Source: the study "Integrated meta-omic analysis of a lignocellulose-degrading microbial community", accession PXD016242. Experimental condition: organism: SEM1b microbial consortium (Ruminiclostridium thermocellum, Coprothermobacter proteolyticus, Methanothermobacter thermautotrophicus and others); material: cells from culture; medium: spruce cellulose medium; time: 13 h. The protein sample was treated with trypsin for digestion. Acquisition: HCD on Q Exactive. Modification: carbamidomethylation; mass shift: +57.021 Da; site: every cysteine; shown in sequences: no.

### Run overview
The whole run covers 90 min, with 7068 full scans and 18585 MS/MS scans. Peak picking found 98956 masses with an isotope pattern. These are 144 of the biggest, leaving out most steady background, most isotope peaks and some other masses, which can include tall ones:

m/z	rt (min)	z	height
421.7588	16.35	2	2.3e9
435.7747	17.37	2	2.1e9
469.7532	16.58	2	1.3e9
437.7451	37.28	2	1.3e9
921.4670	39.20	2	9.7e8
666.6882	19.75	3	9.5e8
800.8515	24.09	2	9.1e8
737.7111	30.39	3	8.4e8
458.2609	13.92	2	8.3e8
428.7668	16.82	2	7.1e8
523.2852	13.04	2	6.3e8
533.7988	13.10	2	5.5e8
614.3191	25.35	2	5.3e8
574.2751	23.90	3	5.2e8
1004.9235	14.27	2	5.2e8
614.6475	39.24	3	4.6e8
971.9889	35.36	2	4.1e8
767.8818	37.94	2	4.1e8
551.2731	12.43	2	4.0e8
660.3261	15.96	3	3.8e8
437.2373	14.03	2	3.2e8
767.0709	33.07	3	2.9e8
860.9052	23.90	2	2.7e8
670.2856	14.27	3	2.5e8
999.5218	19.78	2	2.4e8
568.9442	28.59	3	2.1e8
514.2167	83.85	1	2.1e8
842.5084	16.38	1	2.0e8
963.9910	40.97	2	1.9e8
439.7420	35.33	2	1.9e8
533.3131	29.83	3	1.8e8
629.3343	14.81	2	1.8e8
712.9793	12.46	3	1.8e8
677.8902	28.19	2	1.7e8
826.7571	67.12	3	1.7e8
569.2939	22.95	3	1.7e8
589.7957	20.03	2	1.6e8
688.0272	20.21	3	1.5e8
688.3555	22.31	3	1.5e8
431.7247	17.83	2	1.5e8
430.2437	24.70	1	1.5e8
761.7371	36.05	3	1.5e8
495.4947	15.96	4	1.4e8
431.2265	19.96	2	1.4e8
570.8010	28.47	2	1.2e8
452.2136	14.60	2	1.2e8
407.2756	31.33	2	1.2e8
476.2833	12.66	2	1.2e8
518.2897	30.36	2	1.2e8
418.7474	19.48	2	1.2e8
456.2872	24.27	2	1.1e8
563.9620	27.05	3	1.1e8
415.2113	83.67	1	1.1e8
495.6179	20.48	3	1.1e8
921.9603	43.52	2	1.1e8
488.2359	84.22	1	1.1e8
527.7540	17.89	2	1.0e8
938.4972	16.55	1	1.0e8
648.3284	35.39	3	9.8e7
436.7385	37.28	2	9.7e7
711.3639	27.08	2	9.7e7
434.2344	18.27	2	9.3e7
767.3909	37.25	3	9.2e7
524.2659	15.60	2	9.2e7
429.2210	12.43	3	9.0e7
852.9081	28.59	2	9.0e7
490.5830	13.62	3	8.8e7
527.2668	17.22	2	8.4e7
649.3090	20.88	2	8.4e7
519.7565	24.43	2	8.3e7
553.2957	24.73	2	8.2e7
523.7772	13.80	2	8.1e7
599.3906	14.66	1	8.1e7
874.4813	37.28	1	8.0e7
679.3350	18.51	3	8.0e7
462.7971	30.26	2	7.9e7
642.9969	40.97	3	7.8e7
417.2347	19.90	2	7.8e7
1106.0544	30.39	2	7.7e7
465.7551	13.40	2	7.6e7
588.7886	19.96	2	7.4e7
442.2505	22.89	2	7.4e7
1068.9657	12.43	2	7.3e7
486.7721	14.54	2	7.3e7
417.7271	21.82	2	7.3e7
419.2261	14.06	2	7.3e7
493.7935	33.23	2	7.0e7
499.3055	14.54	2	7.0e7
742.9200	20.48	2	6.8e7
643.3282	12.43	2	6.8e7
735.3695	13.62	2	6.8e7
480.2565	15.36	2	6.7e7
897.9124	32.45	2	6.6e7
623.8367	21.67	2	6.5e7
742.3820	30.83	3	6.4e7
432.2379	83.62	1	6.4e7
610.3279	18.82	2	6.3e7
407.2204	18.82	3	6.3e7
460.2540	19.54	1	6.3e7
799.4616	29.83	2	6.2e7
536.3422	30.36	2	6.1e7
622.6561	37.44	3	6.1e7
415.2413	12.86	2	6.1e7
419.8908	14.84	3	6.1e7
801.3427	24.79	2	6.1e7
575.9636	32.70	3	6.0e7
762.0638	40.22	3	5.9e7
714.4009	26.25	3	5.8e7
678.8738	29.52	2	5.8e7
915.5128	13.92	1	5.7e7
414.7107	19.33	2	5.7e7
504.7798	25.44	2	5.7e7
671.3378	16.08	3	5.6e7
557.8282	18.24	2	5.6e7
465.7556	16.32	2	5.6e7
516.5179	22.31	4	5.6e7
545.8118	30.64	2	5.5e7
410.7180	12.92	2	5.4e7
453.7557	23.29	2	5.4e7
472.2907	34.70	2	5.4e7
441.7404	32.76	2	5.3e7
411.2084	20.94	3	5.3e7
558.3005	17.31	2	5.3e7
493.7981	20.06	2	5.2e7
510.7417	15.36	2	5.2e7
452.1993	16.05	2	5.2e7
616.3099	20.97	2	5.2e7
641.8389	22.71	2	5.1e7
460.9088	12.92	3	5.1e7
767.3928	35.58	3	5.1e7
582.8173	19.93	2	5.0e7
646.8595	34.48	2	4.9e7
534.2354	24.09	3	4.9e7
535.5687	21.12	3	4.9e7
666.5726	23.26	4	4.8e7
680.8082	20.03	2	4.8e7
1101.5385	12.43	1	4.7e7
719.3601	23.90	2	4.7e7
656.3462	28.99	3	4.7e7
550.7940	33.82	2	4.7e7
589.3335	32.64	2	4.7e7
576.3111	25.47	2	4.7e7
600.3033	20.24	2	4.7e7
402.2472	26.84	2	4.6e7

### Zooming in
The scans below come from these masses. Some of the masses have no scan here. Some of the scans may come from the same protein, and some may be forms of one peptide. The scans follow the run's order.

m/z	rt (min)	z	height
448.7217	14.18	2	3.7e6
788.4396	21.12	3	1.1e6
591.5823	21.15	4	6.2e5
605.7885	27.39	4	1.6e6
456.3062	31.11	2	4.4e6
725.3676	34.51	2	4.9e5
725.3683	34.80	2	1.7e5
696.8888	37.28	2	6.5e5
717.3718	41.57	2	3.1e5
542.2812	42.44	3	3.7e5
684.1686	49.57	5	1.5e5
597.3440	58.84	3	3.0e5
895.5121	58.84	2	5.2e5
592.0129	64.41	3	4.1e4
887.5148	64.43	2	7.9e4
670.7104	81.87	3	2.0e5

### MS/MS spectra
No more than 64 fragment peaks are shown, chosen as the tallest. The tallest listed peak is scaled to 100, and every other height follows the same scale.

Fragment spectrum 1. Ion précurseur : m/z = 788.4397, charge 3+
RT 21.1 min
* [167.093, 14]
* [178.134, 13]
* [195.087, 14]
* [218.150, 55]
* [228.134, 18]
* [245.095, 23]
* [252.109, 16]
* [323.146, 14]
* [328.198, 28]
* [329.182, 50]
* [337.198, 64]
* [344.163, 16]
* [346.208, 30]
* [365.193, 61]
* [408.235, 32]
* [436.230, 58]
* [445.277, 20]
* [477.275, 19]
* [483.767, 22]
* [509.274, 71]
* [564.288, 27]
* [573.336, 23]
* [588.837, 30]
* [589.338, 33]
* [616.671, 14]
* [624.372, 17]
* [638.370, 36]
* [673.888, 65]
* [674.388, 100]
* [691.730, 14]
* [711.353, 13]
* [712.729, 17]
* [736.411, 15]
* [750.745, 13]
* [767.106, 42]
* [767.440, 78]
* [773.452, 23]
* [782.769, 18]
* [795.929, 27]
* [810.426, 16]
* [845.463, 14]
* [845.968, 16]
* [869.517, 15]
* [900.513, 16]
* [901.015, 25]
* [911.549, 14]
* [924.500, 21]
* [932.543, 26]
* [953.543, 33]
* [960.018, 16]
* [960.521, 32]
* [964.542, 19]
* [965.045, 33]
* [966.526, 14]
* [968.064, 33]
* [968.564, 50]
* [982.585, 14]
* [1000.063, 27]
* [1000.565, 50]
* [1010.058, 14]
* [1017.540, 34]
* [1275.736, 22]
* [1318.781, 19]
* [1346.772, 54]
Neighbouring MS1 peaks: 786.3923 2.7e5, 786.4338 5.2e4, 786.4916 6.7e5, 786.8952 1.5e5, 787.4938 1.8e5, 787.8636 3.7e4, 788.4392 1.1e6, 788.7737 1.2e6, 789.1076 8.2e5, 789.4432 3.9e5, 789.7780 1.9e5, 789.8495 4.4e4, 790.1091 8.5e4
Putative peptide: LGGHAQFVRPLVAPM[Oxidation]VTGAVQAK [0.99]
Source protein: Mn-containing catalase (COPRO5265_1356, B5Y5X8, Coprothermobacter proteolyticus)
Annotated peaks: int(GH-CO) (167.093) | int(GH) (195.087) | y2 (218.150) | b3 (228.134) | int(PM[Oxidation]) (245.095) | int(GGH) (252.109) | int(GGHA) (323.146) | y3-H2O (328.198) | y3-NH3 (329.182) | a4 (337.198) | int(PM[Oxidation]V) (344.163) | y3 (346.208) | b4 (365.193) | a5 (408.235) | b5 (436.230) | y4 (445.277) | y10-CH4SO++ (477.275) | b9++ (483.767) | y10++ (509.274) | b6 (564.288) | y6 (573.336) | b11++ (588.837) | b11++ isotope (589.338) | b12++ (638.370) | b13++ (673.888) | y7 (674.388) | b7 (711.353) | y20+++ (712.729) | y22+++ (750.745) | p-CH4SO+++ (767.106) | p-CH4SO+++ isotope (767.440) | y8 (773.452) | p-NH3+++ (782.769) | b15++ (795.929) | b8 (810.426) | b16++ (845.463) | b16++ isotope (845.968) | y17++ (900.513) | y17++ isotope (901.015) | b18++ (924.500) | y18-CH4SO++ (932.543) | y10-CH4SO (953.543) | b19++ (960.018) | b19++ isotope (960.521) | y18++ (964.542) | y18++ isotope (965.045) | b9 (966.526) | y19-CH4SO++ (968.064) | y19-CH4SO++ isotope (968.564) | y19++ (1000.063) | y19++ isotope (1000.565) | y10 (1017.540) | b12 (1275.736) | a13 (1318.781) | b13 (1346.772)

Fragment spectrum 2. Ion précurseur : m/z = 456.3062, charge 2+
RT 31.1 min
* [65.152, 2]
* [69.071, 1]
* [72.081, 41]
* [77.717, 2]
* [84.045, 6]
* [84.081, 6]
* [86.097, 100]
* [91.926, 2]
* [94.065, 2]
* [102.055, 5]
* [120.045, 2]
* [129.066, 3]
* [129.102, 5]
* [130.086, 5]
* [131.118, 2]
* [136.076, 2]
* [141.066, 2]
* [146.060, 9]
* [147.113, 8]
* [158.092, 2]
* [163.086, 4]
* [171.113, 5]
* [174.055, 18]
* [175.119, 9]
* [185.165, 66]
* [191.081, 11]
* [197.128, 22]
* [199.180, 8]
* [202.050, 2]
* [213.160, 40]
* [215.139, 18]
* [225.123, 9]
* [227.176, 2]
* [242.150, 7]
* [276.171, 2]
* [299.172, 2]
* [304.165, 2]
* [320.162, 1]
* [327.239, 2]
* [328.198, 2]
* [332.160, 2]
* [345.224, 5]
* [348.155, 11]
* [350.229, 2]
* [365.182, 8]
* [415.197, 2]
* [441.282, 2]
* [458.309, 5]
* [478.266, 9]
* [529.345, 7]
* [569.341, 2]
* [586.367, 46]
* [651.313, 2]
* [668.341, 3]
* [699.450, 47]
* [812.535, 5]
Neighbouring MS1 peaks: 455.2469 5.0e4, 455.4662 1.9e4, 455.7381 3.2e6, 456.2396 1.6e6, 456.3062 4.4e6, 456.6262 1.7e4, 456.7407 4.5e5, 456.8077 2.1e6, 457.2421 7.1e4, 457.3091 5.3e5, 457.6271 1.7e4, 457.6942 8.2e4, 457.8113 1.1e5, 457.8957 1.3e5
Putative peptide: VLIGALGLR [0.99]
Source protein: Mn-containing catalase (COPRO5265_1356, B5Y5X8, Coprothermobacter proteolyticus)
Annotated peaks: immonium V (72.081) | immonium L/I (86.097) | int(GA) (129.066) | y1-NH3 (158.092) | int(IG) (171.113) | y1 (175.119) | a2 (185.165) | int(LI-CO) (199.180) | b2 (213.160) | int(LI) (227.176) | int(IGA) (242.150) | int(GALG) (299.172) | y3-NH3 (328.198) | y3 (345.224) | y7++ (350.229) | y4-NH3 (441.282) | y4 (458.309) | y5 (529.345) | y6-NH3 (569.341) | y6 (586.367) | y7 (699.450) | y8 (812.535)

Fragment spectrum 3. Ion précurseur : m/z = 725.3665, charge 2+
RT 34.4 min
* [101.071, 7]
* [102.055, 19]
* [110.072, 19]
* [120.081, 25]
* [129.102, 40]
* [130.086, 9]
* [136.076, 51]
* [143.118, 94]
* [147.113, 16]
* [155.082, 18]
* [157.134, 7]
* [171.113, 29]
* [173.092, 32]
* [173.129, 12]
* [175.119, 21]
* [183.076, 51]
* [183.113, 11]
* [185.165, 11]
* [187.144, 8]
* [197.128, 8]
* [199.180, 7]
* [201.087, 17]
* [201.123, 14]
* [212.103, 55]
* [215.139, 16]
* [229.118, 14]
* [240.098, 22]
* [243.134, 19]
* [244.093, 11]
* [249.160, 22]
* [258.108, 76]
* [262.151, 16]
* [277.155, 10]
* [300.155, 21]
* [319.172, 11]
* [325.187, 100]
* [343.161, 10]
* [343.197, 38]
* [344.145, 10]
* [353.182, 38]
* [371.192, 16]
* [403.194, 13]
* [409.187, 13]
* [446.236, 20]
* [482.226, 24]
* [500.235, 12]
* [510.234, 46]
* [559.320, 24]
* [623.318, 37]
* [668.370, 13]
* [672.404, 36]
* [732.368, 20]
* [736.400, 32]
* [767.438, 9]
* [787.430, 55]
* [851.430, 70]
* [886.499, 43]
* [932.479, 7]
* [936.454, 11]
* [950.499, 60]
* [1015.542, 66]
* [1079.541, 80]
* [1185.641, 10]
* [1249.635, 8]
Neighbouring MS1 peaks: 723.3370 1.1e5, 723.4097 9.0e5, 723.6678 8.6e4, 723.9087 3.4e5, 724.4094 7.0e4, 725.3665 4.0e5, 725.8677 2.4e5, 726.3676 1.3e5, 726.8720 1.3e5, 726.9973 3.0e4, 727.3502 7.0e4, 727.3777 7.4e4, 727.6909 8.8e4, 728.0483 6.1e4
Putative peptide: EAGIEVDLLTM[Oxidation]SR [0.99]
Source protein: Mn-containing catalase (COPRO5265_1356, B5Y5X8, Coprothermobacter proteolyticus)
Annotated peaks: a1 (102.055) | a2 (173.092) | y1 (175.119) | b2-H2O (183.076) | b2 (201.087) | b3-H2O (240.098) | b3 (258.108) | y2 (262.151) | int(GIE) (300.155) | a4 (343.197) | int(EVD) (344.145) | b4-H2O (353.182) | b4 (371.192) | y3 (409.187) | y4-CH4SO (446.236) | b5-H2O (482.226) | b5 (500.235) | y4 (510.234) | y5-CH4SO (559.320) | y5 (623.318) | y6-CH4SO (672.404) | y6 (736.400) | y7-CH4SO (787.430) | y7 (851.430) | y8-CH4SO (886.499) | y8-H2O (932.479) | y8 (950.499) | y9-CH4SO (1015.542) | y9 (1079.541) | y11-CH4SO (1185.641) | y11 (1249.635)

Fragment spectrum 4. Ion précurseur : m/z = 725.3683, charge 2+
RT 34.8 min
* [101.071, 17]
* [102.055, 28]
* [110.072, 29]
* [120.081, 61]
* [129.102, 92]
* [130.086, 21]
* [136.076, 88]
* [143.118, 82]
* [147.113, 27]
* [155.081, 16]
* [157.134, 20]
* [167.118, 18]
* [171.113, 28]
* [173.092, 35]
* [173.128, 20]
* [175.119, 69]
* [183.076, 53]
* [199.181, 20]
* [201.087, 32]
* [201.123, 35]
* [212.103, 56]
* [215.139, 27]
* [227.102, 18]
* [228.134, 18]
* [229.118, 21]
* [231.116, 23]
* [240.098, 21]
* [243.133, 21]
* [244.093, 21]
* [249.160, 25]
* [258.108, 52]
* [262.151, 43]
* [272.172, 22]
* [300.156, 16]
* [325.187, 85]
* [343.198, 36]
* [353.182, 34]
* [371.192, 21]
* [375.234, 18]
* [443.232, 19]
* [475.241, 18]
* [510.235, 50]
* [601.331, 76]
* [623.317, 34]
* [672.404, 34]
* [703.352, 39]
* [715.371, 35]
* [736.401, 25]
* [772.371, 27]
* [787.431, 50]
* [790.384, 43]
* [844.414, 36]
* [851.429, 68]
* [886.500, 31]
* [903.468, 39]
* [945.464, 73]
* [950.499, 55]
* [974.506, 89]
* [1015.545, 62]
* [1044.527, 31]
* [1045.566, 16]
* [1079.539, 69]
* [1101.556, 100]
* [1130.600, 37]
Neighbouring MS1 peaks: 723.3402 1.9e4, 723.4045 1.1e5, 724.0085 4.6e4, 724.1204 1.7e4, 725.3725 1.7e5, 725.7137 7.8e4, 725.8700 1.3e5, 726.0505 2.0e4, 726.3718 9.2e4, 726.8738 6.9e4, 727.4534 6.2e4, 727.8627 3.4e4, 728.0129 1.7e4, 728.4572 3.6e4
Same precursor as scan 3 and at about the same time. Shared peaks include scan 3's y1, y2, y4, y5, y6, y7, y8 and y9.
Putative peptide: EAGIEVDLLTM[Oxidation]SR [0.99]
Source protein: Mn-containing catalase (COPRO5265_1356, B5Y5X8, Coprothermobacter proteolyticus)
Annotated peaks: a1 (102.055) | a2 (173.092) | y1 (175.119) | b2-H2O (183.076) | b2 (201.087) | b3-H2O (240.098) | b3 (258.108) | y2 (262.151) | int(GIE) (300.156) | a4 (343.198) | b4-H2O (353.182) | b4 (371.192) | y4 (510.235) | y5 (623.317) | y6-CH4SO (672.404) | y6 (736.401) | y7-CH4SO (787.431) | y7 (851.429) | y8-CH4SO (886.500) | y8 (950.499) | y9-CH4SO (1015.545) | y9 (1079.539)
Further peaks fit a co-eluting peptide: RGFNIDSLAVGVTENPEISR/3 at m/z 725.38, with y3 (375.234) | b4 (475.241) | y5 (601.331) | b6 (703.352) | y6 (715.371) | b7 (790.384) | y7 (844.414) | b8 (903.468) | y8 (945.464) | b9 (974.506) | y9 (1044.527) | y10 (1101.556) | b11 (1130.600)

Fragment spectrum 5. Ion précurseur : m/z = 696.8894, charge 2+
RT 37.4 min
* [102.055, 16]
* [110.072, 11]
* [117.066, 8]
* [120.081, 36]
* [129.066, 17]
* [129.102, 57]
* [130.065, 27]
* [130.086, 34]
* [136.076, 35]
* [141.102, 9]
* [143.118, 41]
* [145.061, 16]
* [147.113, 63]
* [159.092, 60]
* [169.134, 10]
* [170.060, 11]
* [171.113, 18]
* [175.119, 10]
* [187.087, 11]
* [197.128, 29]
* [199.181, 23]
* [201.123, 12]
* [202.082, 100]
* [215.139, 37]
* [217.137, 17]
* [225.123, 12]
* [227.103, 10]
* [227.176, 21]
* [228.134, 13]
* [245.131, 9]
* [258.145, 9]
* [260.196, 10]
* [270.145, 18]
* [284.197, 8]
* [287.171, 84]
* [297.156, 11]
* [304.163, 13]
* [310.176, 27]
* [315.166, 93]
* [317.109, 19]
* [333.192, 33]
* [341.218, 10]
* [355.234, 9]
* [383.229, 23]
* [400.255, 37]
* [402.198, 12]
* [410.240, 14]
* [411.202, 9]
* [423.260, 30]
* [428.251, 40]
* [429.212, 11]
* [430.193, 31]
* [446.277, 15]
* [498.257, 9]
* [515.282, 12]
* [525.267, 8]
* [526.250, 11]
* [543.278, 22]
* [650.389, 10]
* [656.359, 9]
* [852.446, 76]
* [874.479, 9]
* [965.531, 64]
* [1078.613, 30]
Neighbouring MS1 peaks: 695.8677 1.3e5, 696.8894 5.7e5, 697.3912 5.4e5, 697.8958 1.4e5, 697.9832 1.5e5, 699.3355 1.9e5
Putative peptide: SGGLLISDNILYK [0.99]
Source protein: tRNA 5-hydroxyuridine methyltransferase (trmR, A3DE62, Acetivibrio thermocellus)
Annotated peaks: a2 (117.066) | y1-H2O (129.102) | y1-NH3 (130.086) | immonium Y (136.076) | int(GL-CO) (143.118) | b2 (145.061) | y1 (147.113) | int(GL) (171.113) | int(LL-CO) (199.181) | int(IS) (201.123) | b3 (202.082) | int(LL) (227.176) | int(NI) (228.134) | int(GLL) (284.197) | a4 (287.171) | b4-H2O (297.156) | y2 (310.176) | b4 (315.166) | int(SDN) (317.109) | int(NIL) (341.218) | a5 (400.255) | b5-H2O (410.240) | y3 (423.260) | b5 (428.251) | int(ISDN) (430.193) | y5 (650.389) | y7 (852.446) | y8 (965.531) | y9 (1078.613)

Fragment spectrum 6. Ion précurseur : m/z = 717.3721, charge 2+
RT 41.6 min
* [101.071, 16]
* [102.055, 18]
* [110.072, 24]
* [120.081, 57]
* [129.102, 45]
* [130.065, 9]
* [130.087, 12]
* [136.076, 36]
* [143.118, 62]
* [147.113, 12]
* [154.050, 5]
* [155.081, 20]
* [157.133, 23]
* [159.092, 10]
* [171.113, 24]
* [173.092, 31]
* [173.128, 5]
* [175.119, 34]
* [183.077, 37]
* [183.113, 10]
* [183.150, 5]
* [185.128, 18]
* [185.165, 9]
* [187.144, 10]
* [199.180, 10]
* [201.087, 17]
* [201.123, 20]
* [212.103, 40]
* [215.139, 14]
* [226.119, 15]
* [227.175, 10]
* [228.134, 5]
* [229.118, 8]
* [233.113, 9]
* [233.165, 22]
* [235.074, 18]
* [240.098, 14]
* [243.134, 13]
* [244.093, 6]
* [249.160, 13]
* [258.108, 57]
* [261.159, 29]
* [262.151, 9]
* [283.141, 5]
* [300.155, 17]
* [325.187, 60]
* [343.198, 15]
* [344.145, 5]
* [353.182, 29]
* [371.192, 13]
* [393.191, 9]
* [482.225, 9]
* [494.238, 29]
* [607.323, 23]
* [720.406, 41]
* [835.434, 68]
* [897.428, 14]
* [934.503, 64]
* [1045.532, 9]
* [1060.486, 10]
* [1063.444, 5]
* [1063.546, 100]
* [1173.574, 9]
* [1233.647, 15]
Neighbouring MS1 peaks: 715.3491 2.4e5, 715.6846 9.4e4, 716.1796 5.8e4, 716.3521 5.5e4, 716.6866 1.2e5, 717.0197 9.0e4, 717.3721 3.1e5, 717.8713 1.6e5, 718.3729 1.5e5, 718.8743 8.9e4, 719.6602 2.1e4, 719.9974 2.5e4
Relative to scan 3, this peptide measures about 15.99 Da lighter. The peaks in common include that scan's b2, b3, b4, y1 and y2. Shifted by that mass: that scan's y3 to 393.191, y4 to 494.238, y5 to 607.323, y6 to 720.406, y7 to 835.434.
Putative peptide: EAGIEVDLLTMSR [0.99]
Source protein: Mn-containing catalase (COPRO5265_1356, B5Y5X8, Coprothermobacter proteolyticus)
Annotated peaks: a1 (102.055) | int(GI-CO) (143.118) | int(GI) (171.113) | a2 (173.092) | y1 (175.119) | b2-H2O (183.077) | int(LT-CO) (187.144) | int(LL-CO) (199.180) | b2 (201.087) | int(EV-CO) (201.123) | int(LT) (215.139) | int(LL) (227.175) | int(EV) (229.118) | b3-H2O (240.098) | int(IE) (243.134) | b3 (258.108) | y2 (262.151) | int(GIE) (300.155) | a4 (343.198) | int(EVD) (344.145) | b4-H2O (353.182) | b4 (371.192) | y3 (393.191) | b5-H2O (482.225) | y4 (494.238) | y5 (607.323) | y6 (720.406) | y7 (835.434) | y8 (934.503) | y9-H2O (1045.532) | y9 (1063.546) | y11 (1233.647)

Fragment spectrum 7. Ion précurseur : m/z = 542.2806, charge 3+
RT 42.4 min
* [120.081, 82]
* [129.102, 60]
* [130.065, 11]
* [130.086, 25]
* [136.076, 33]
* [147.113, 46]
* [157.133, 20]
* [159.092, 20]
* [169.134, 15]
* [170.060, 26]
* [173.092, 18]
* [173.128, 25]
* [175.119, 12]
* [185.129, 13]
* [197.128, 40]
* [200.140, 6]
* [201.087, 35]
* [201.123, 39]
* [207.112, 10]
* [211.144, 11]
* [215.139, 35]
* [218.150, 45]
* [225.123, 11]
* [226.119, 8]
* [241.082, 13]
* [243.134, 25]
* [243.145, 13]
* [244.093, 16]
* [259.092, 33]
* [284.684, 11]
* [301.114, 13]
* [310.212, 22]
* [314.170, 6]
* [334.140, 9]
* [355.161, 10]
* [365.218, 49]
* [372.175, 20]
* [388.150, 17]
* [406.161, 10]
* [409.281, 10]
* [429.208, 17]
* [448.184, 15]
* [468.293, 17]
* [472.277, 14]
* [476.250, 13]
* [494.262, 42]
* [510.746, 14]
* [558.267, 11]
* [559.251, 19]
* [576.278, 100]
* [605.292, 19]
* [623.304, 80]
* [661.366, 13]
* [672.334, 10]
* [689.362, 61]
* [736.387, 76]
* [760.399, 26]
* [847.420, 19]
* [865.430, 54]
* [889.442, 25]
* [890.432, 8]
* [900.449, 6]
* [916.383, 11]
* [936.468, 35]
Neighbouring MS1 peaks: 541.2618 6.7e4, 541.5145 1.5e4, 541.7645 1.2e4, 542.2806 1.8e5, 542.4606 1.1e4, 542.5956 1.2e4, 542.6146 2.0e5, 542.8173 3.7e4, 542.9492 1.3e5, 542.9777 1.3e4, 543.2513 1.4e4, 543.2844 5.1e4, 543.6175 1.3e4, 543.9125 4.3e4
Putative peptide: KNEGFLAELEEFAK [0.99]
Source protein: tRNA 5-hydroxyuridine methyltransferase (trmR, A3DE62, Acetivibrio thermocellus)
Annotated peaks: immonium F (120.081) | y1-H2O (129.102) | y1-NH3 (130.086) | y1 (147.113) | int(LA-CO) (157.133) | int(AE-CO) (173.092) | int(LA) (185.129) | y2-H2O (200.140) | int(AE) (201.087) | y2-NH3 (201.123) | int(EL-CO) (215.139) | y2 (218.150) | int(EL-H2O) (225.123) | b2-NH3 (226.119) | int(EE-H2O) (241.082) | int(EL) (243.134) | b2 (243.145) | int(NE) (244.093) | int(EE) (259.092) | int(NEG) (301.114) | int(LAE) (314.170) | int(EGF) (334.140) | b3-NH3 (355.161) | y3 (365.218) | int(ELE) (372.175) | int(EEF-H2O) (388.150) | int(EEF) (406.161) | b4 (429.208) | int(NEGF) (448.184) | y4-H2O (476.250) | y4 (494.262) | b5-H2O (558.267) | b5-NH3 (559.251) | b5 (576.278) | y5-H2O (605.292) | y5 (623.304) | a6 (661.366) | b6-NH3 (672.334) | b6 (689.362) | y6 (736.387) | b7 (760.399) | y7-H2O (847.420) | y7 (865.430) | b8 (889.442) | y8 (936.468)

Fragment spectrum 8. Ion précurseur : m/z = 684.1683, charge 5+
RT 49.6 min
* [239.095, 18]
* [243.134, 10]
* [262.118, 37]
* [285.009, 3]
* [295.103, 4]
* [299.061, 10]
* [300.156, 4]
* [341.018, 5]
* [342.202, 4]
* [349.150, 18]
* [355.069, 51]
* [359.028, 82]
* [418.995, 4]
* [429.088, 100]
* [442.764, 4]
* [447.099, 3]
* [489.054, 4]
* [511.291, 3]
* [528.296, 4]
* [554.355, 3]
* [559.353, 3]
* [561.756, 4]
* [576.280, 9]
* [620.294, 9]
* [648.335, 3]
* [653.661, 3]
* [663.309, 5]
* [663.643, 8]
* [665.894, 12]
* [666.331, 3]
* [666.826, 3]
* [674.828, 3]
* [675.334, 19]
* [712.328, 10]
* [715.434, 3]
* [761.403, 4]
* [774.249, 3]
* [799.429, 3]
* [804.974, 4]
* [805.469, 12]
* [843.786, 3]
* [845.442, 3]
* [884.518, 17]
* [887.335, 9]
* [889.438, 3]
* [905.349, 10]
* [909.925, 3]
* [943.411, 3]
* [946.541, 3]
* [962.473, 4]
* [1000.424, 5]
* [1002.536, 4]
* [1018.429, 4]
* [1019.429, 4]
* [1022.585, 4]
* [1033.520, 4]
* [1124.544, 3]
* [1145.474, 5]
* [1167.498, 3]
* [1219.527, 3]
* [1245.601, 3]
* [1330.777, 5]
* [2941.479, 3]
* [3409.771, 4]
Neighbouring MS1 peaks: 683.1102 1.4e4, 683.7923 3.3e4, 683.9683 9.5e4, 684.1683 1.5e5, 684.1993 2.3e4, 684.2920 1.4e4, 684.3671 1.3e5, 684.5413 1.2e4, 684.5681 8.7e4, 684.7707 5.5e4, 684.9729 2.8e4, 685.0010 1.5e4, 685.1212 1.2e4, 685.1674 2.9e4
Putative peptide: KNEGFLAELEEFAKENHVPIVHPEVASLLR via the M+1 peak [0.85]
Source protein: tRNA 5-hydroxyuridine methyltransferase (trmR, A3DE62, Acetivibrio thermocellus)
Annotated peaks: y8++ (442.764) | y9++ (511.291) | y5 (559.353) | b5 (576.280) | y12++ (665.894) | y13++ (715.434) | y8 (884.518) | b8 (889.438) | b9 (1002.536) | y12 (1330.777)

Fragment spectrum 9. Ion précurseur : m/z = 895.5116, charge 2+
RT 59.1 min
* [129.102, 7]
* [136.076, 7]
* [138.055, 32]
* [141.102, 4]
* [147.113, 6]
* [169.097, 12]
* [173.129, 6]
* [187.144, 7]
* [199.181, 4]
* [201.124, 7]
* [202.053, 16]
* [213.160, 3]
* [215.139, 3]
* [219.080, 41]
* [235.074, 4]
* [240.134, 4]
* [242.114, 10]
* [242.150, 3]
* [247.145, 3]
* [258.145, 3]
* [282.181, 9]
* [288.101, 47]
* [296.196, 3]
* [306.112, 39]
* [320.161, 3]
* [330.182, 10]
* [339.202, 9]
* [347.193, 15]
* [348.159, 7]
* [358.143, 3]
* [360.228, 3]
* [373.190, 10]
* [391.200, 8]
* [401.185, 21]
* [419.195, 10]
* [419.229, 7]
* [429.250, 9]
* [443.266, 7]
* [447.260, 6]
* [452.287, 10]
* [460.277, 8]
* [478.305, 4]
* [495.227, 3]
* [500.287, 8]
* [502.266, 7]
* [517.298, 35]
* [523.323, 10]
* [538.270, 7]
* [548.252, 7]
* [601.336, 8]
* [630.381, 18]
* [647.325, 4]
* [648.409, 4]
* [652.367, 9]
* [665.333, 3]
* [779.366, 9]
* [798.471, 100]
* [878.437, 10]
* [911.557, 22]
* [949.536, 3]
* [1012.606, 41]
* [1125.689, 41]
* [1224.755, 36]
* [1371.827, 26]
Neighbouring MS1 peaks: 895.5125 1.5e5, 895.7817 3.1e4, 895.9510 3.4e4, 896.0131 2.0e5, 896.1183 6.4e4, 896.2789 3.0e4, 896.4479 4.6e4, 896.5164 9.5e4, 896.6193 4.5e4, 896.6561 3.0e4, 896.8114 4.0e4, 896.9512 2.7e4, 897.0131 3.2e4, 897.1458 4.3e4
Putative peptide: AM[Oxidation]SLFVLTLPAIGLAEK [0.99]
Source protein: Mn-containing catalase (COPRO5265_1356, B5Y5X8, Coprothermobacter proteolyticus)
Annotated peaks: y1-H2O (129.102) | int(PA-CO) (141.102) | y1 (147.113) | int(PA) (169.097) | int(SL-CO) (173.129) | int(LT-CO) (187.144) | int(SL) (201.124) | int(VL) (213.160) | int(LT) (215.139) | b2 (219.080) | int(M[Oxidation]S) (235.074) | b3-CH4SO (242.114) | int(AIG) (242.150) | int(FV) (247.145) | y2-H2O (258.145) | int(LPA) (282.181) | b3-H2O (288.101) | b3 (306.112) | int(PAIG) (339.202) | y3 (347.193) | int(M[Oxidation]SL) (348.159) | int(LFV) (360.228) | a4 (391.200) | b4-H2O (401.185) | b4 (419.195) | int(SLFV) (447.260) | int(PAIGL) (452.287) | y4 (460.277) | int(M[Oxidation]SLF) (495.227) | b5-CH4SO (502.266) | y5 (517.298) | int(PAIGLA) (523.323) | b5-H2O (548.252) | b6-CH4SO (601.336) | y6 (630.381) | b6-H2O (647.325) | b6 (665.333) | y8 (798.471) | y9 (911.557) | y10 (1012.606) | y11 (1125.689) | y12 (1224.755) | y13 (1371.827)

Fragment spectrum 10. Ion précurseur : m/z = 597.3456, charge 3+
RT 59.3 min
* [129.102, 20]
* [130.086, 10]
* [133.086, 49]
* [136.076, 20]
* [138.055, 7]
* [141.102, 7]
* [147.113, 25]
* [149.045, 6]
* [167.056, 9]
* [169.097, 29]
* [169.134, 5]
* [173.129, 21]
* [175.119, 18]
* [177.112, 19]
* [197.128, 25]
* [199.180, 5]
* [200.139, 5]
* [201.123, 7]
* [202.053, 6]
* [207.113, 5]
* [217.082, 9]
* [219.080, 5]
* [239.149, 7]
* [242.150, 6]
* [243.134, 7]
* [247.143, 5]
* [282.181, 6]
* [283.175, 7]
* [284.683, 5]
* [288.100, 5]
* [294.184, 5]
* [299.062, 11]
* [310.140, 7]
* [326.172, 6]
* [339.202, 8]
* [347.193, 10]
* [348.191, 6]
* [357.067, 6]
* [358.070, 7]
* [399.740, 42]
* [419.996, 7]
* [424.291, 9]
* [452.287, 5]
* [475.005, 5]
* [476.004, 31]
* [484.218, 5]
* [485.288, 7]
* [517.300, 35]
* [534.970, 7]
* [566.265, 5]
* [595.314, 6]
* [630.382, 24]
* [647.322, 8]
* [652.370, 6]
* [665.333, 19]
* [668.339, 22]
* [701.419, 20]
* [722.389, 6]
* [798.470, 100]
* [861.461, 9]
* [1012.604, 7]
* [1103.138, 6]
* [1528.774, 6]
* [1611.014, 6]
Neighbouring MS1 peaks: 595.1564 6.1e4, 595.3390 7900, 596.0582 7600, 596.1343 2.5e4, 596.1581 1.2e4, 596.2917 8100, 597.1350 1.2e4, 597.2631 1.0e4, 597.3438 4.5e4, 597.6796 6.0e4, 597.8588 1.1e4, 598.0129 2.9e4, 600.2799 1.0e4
Same neutral mass as scan 9, at another charge and at about the same time. Shared peaks include scan 9's b2, b6, y1, y3, y5, y6, y8 and y10.
Putative peptide: AM[Oxidation]SLFVLTLPAIGLAEK [0.99]
Source protein: Mn-containing catalase (COPRO5265_1356, B5Y5X8, Coprothermobacter proteolyticus)
Annotated peaks: y1-H2O (129.102) | y1-NH3 (130.086) | y1 (147.113) | b2 (219.080) | int(AIG) (242.150) | int(LPA) (282.181) | b3-H2O (288.100) | int(PAIG) (339.202) | y3 (347.193) | int(SLF) (348.191) | y8++ (399.740) | int(PAIGL) (452.287) | y5 (517.300) | b5 (566.265) | y6 (630.382) | b6-H2O (647.322) | b6 (665.333) | y7 (701.419) | y8 (798.470) | b8-H2O (861.461) | y10 (1012.604)

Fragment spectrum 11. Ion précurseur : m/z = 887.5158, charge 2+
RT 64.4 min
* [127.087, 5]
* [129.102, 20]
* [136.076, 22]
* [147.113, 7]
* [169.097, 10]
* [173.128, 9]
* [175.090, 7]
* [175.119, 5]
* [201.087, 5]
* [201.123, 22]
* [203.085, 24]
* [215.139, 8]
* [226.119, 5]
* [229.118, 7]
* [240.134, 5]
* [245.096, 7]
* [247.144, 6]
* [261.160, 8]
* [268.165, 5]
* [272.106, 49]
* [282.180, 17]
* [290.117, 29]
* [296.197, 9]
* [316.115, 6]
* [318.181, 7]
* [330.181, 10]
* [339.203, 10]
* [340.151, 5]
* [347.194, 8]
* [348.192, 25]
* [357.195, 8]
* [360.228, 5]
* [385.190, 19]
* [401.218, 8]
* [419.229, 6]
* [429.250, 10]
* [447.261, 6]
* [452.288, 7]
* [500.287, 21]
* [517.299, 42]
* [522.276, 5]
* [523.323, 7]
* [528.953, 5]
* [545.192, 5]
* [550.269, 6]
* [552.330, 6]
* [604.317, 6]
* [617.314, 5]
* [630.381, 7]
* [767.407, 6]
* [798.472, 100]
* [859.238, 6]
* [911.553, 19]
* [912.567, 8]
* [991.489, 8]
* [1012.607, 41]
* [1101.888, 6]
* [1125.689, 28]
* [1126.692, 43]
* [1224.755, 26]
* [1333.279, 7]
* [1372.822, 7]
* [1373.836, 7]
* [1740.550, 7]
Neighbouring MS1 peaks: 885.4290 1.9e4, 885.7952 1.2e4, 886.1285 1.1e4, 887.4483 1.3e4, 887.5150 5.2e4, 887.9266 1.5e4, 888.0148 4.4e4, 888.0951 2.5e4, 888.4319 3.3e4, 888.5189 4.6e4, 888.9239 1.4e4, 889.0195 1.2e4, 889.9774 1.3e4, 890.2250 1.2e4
Compared with scan 9, this peptide measures about 15.99 Da lighter. Recurring here: that scan's y3, y5, y6, y8, y9, y10, y11 and y12. Moved by the same mass: that scan's b2 to 203.085, b3 to 290.117.
Putative peptide: AMSLFVLTLPAIGLAEK [0.99]
Source protein: Mn-containing catalase (COPRO5265_1356, B5Y5X8, Coprothermobacter proteolyticus)
Annotated peaks: y1-H2O (129.102) | y1 (147.113) | int(PA) (169.097) | int(SL-CO) (173.128) | a2 (175.090) | int(AE) (201.087) | int(SL) (201.123) | b2 (203.085) | int(LT) (215.139) | int(FV) (247.144) | int(LF) (261.160) | b3-H2O (272.106) | int(LPA) (282.180) | b3 (290.117) | int(SLF-H2O) (330.181) | int(PAIG) (339.203) | y3 (347.194) | int(SLF) (348.192) | int(LFV) (360.228) | b4-H2O (385.190) | int(SLFV) (447.261) | int(PAIGL) (452.288) | y5 (517.299) | a5 (522.276) | int(PAIGLA) (523.323) | b5 (550.269) | y6 (630.381) | y8 (798.472) | y9 (911.553) | y10 (1012.607) | y11 (1125.689) | y12 (1224.755)

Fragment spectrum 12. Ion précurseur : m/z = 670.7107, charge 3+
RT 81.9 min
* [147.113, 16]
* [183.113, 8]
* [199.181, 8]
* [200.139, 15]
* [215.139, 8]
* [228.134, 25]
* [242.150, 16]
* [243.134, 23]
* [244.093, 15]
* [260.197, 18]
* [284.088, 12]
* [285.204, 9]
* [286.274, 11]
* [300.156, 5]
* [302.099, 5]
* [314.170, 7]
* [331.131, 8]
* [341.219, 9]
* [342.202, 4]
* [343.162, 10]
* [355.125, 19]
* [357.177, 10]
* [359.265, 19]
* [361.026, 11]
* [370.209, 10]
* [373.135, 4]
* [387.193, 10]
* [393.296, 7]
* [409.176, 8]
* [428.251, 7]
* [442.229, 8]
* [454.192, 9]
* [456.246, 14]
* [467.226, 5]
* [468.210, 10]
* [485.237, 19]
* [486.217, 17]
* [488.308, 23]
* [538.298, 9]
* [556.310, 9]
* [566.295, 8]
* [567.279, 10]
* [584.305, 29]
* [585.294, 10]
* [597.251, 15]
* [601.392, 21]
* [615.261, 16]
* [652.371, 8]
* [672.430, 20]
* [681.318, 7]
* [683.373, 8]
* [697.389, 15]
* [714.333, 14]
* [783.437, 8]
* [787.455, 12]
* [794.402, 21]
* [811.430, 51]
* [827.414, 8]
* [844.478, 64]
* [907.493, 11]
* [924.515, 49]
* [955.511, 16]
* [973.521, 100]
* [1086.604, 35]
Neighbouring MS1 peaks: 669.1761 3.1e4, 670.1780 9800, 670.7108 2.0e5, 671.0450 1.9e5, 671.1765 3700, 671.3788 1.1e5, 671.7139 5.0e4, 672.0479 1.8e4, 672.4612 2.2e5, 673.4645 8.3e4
Putative peptide: AGLQDVINIIEGDALEVLK [0.99]
Source protein: tRNA 5-hydroxyuridine methyltransferase (trmR, A3DE62, Acetivibrio thermocellus)
Annotated peaks: y1 (147.113) | int(IN-CO) (200.139) | int(IE-CO) (215.139) | int(IN) (228.134) | b3 (242.150) | int(IE) (243.134) | int(QD) (244.093) | y2 (260.197) | int(EGD-H2O) (284.088) | int(IEG) (300.156) | int(EGD) (302.099) | int(ALE) (314.170) | int(INI) (341.219) | int(LEV) (342.202) | int(QDV) (343.162) | int(LQD) (357.177) | y3 (359.265) | b4 (370.209) | int(EGDA) (373.135) | int(DVIN) (442.229) | int(LQDV) (456.246) | b5-H2O (467.226) | b5-NH3 (468.210) | b5 (485.237) | y4 (488.308) | a6 (556.310) | b6-H2O (566.295) | b6-NH3 (567.279) | b6 (584.305) | y5 (601.392) | y6 (672.430) | b7 (697.389) | a8 (783.437) | y7 (787.455) | b8-NH3 (794.402) | b8 (811.430) | y8 (844.478) | b9-NH3 (907.493) | b9 (924.515) | y9-H2O (955.511) | y9 (973.521) | y10 (1086.604)

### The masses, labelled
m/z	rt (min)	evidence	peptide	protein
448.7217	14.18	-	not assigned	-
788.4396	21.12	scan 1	LGGHAQFVRPLVAPM[Oxidation]VTGAVQAK	Mn-containing catalase (B5Y5X8)
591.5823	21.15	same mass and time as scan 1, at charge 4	LGGHAQFVRPLVAPM[Oxidation]VTGAVQAK	Mn-containing catalase (B5Y5X8)
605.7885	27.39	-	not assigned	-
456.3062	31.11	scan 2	VLIGALGLR	Mn-containing catalase (B5Y5X8)
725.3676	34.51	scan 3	EAGIEVDLLTM[Oxidation]SR	Mn-containing catalase (B5Y5X8)
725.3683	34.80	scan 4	EAGIEVDLLTM[Oxidation]SR	Mn-containing catalase (B5Y5X8)
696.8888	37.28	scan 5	SGGLLISDNILYK	trmR
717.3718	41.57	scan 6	EAGIEVDLLTMSR	Mn-containing catalase (B5Y5X8)
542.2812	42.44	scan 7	KNEGFLAELEEFAK	trmR
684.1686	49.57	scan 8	KNEGFLAELEEFAKENHVPIVHPEVASLLR via the M+1 peak	trmR
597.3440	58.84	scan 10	AM[Oxidation]SLFVLTLPAIGLAEK	Mn-containing catalase (B5Y5X8)
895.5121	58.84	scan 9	AM[Oxidation]SLFVLTLPAIGLAEK	Mn-containing catalase (B5Y5X8)
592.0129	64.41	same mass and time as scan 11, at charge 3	AMSLFVLTLPAIGLAEK	Mn-containing catalase (B5Y5X8)
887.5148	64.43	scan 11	AMSLFVLTLPAIGLAEK	Mn-containing catalase (B5Y5X8)
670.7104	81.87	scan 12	AGLQDVINIIEGDALEVLK	trmR

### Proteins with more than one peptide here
- Scans 1, 2, 3, 4, 6, 9, 10 and 11: 4 peptides of Mn-containing catalase (COPRO5265_1356, B5Y5X8, Coprothermobacter proteolyticus). These scans cover residues 55-71, 102-133 and 181-193 of its 230 residues.
- Scans 5, 7, 8 and 12: 4 peptides of tRNA 5-hydroxyuridine methyltransferase (trmR, A3DE62, Acetivibrio thermocellus). These scans cover residues 17-46, 101-119 and 150-162 of its 212 residues.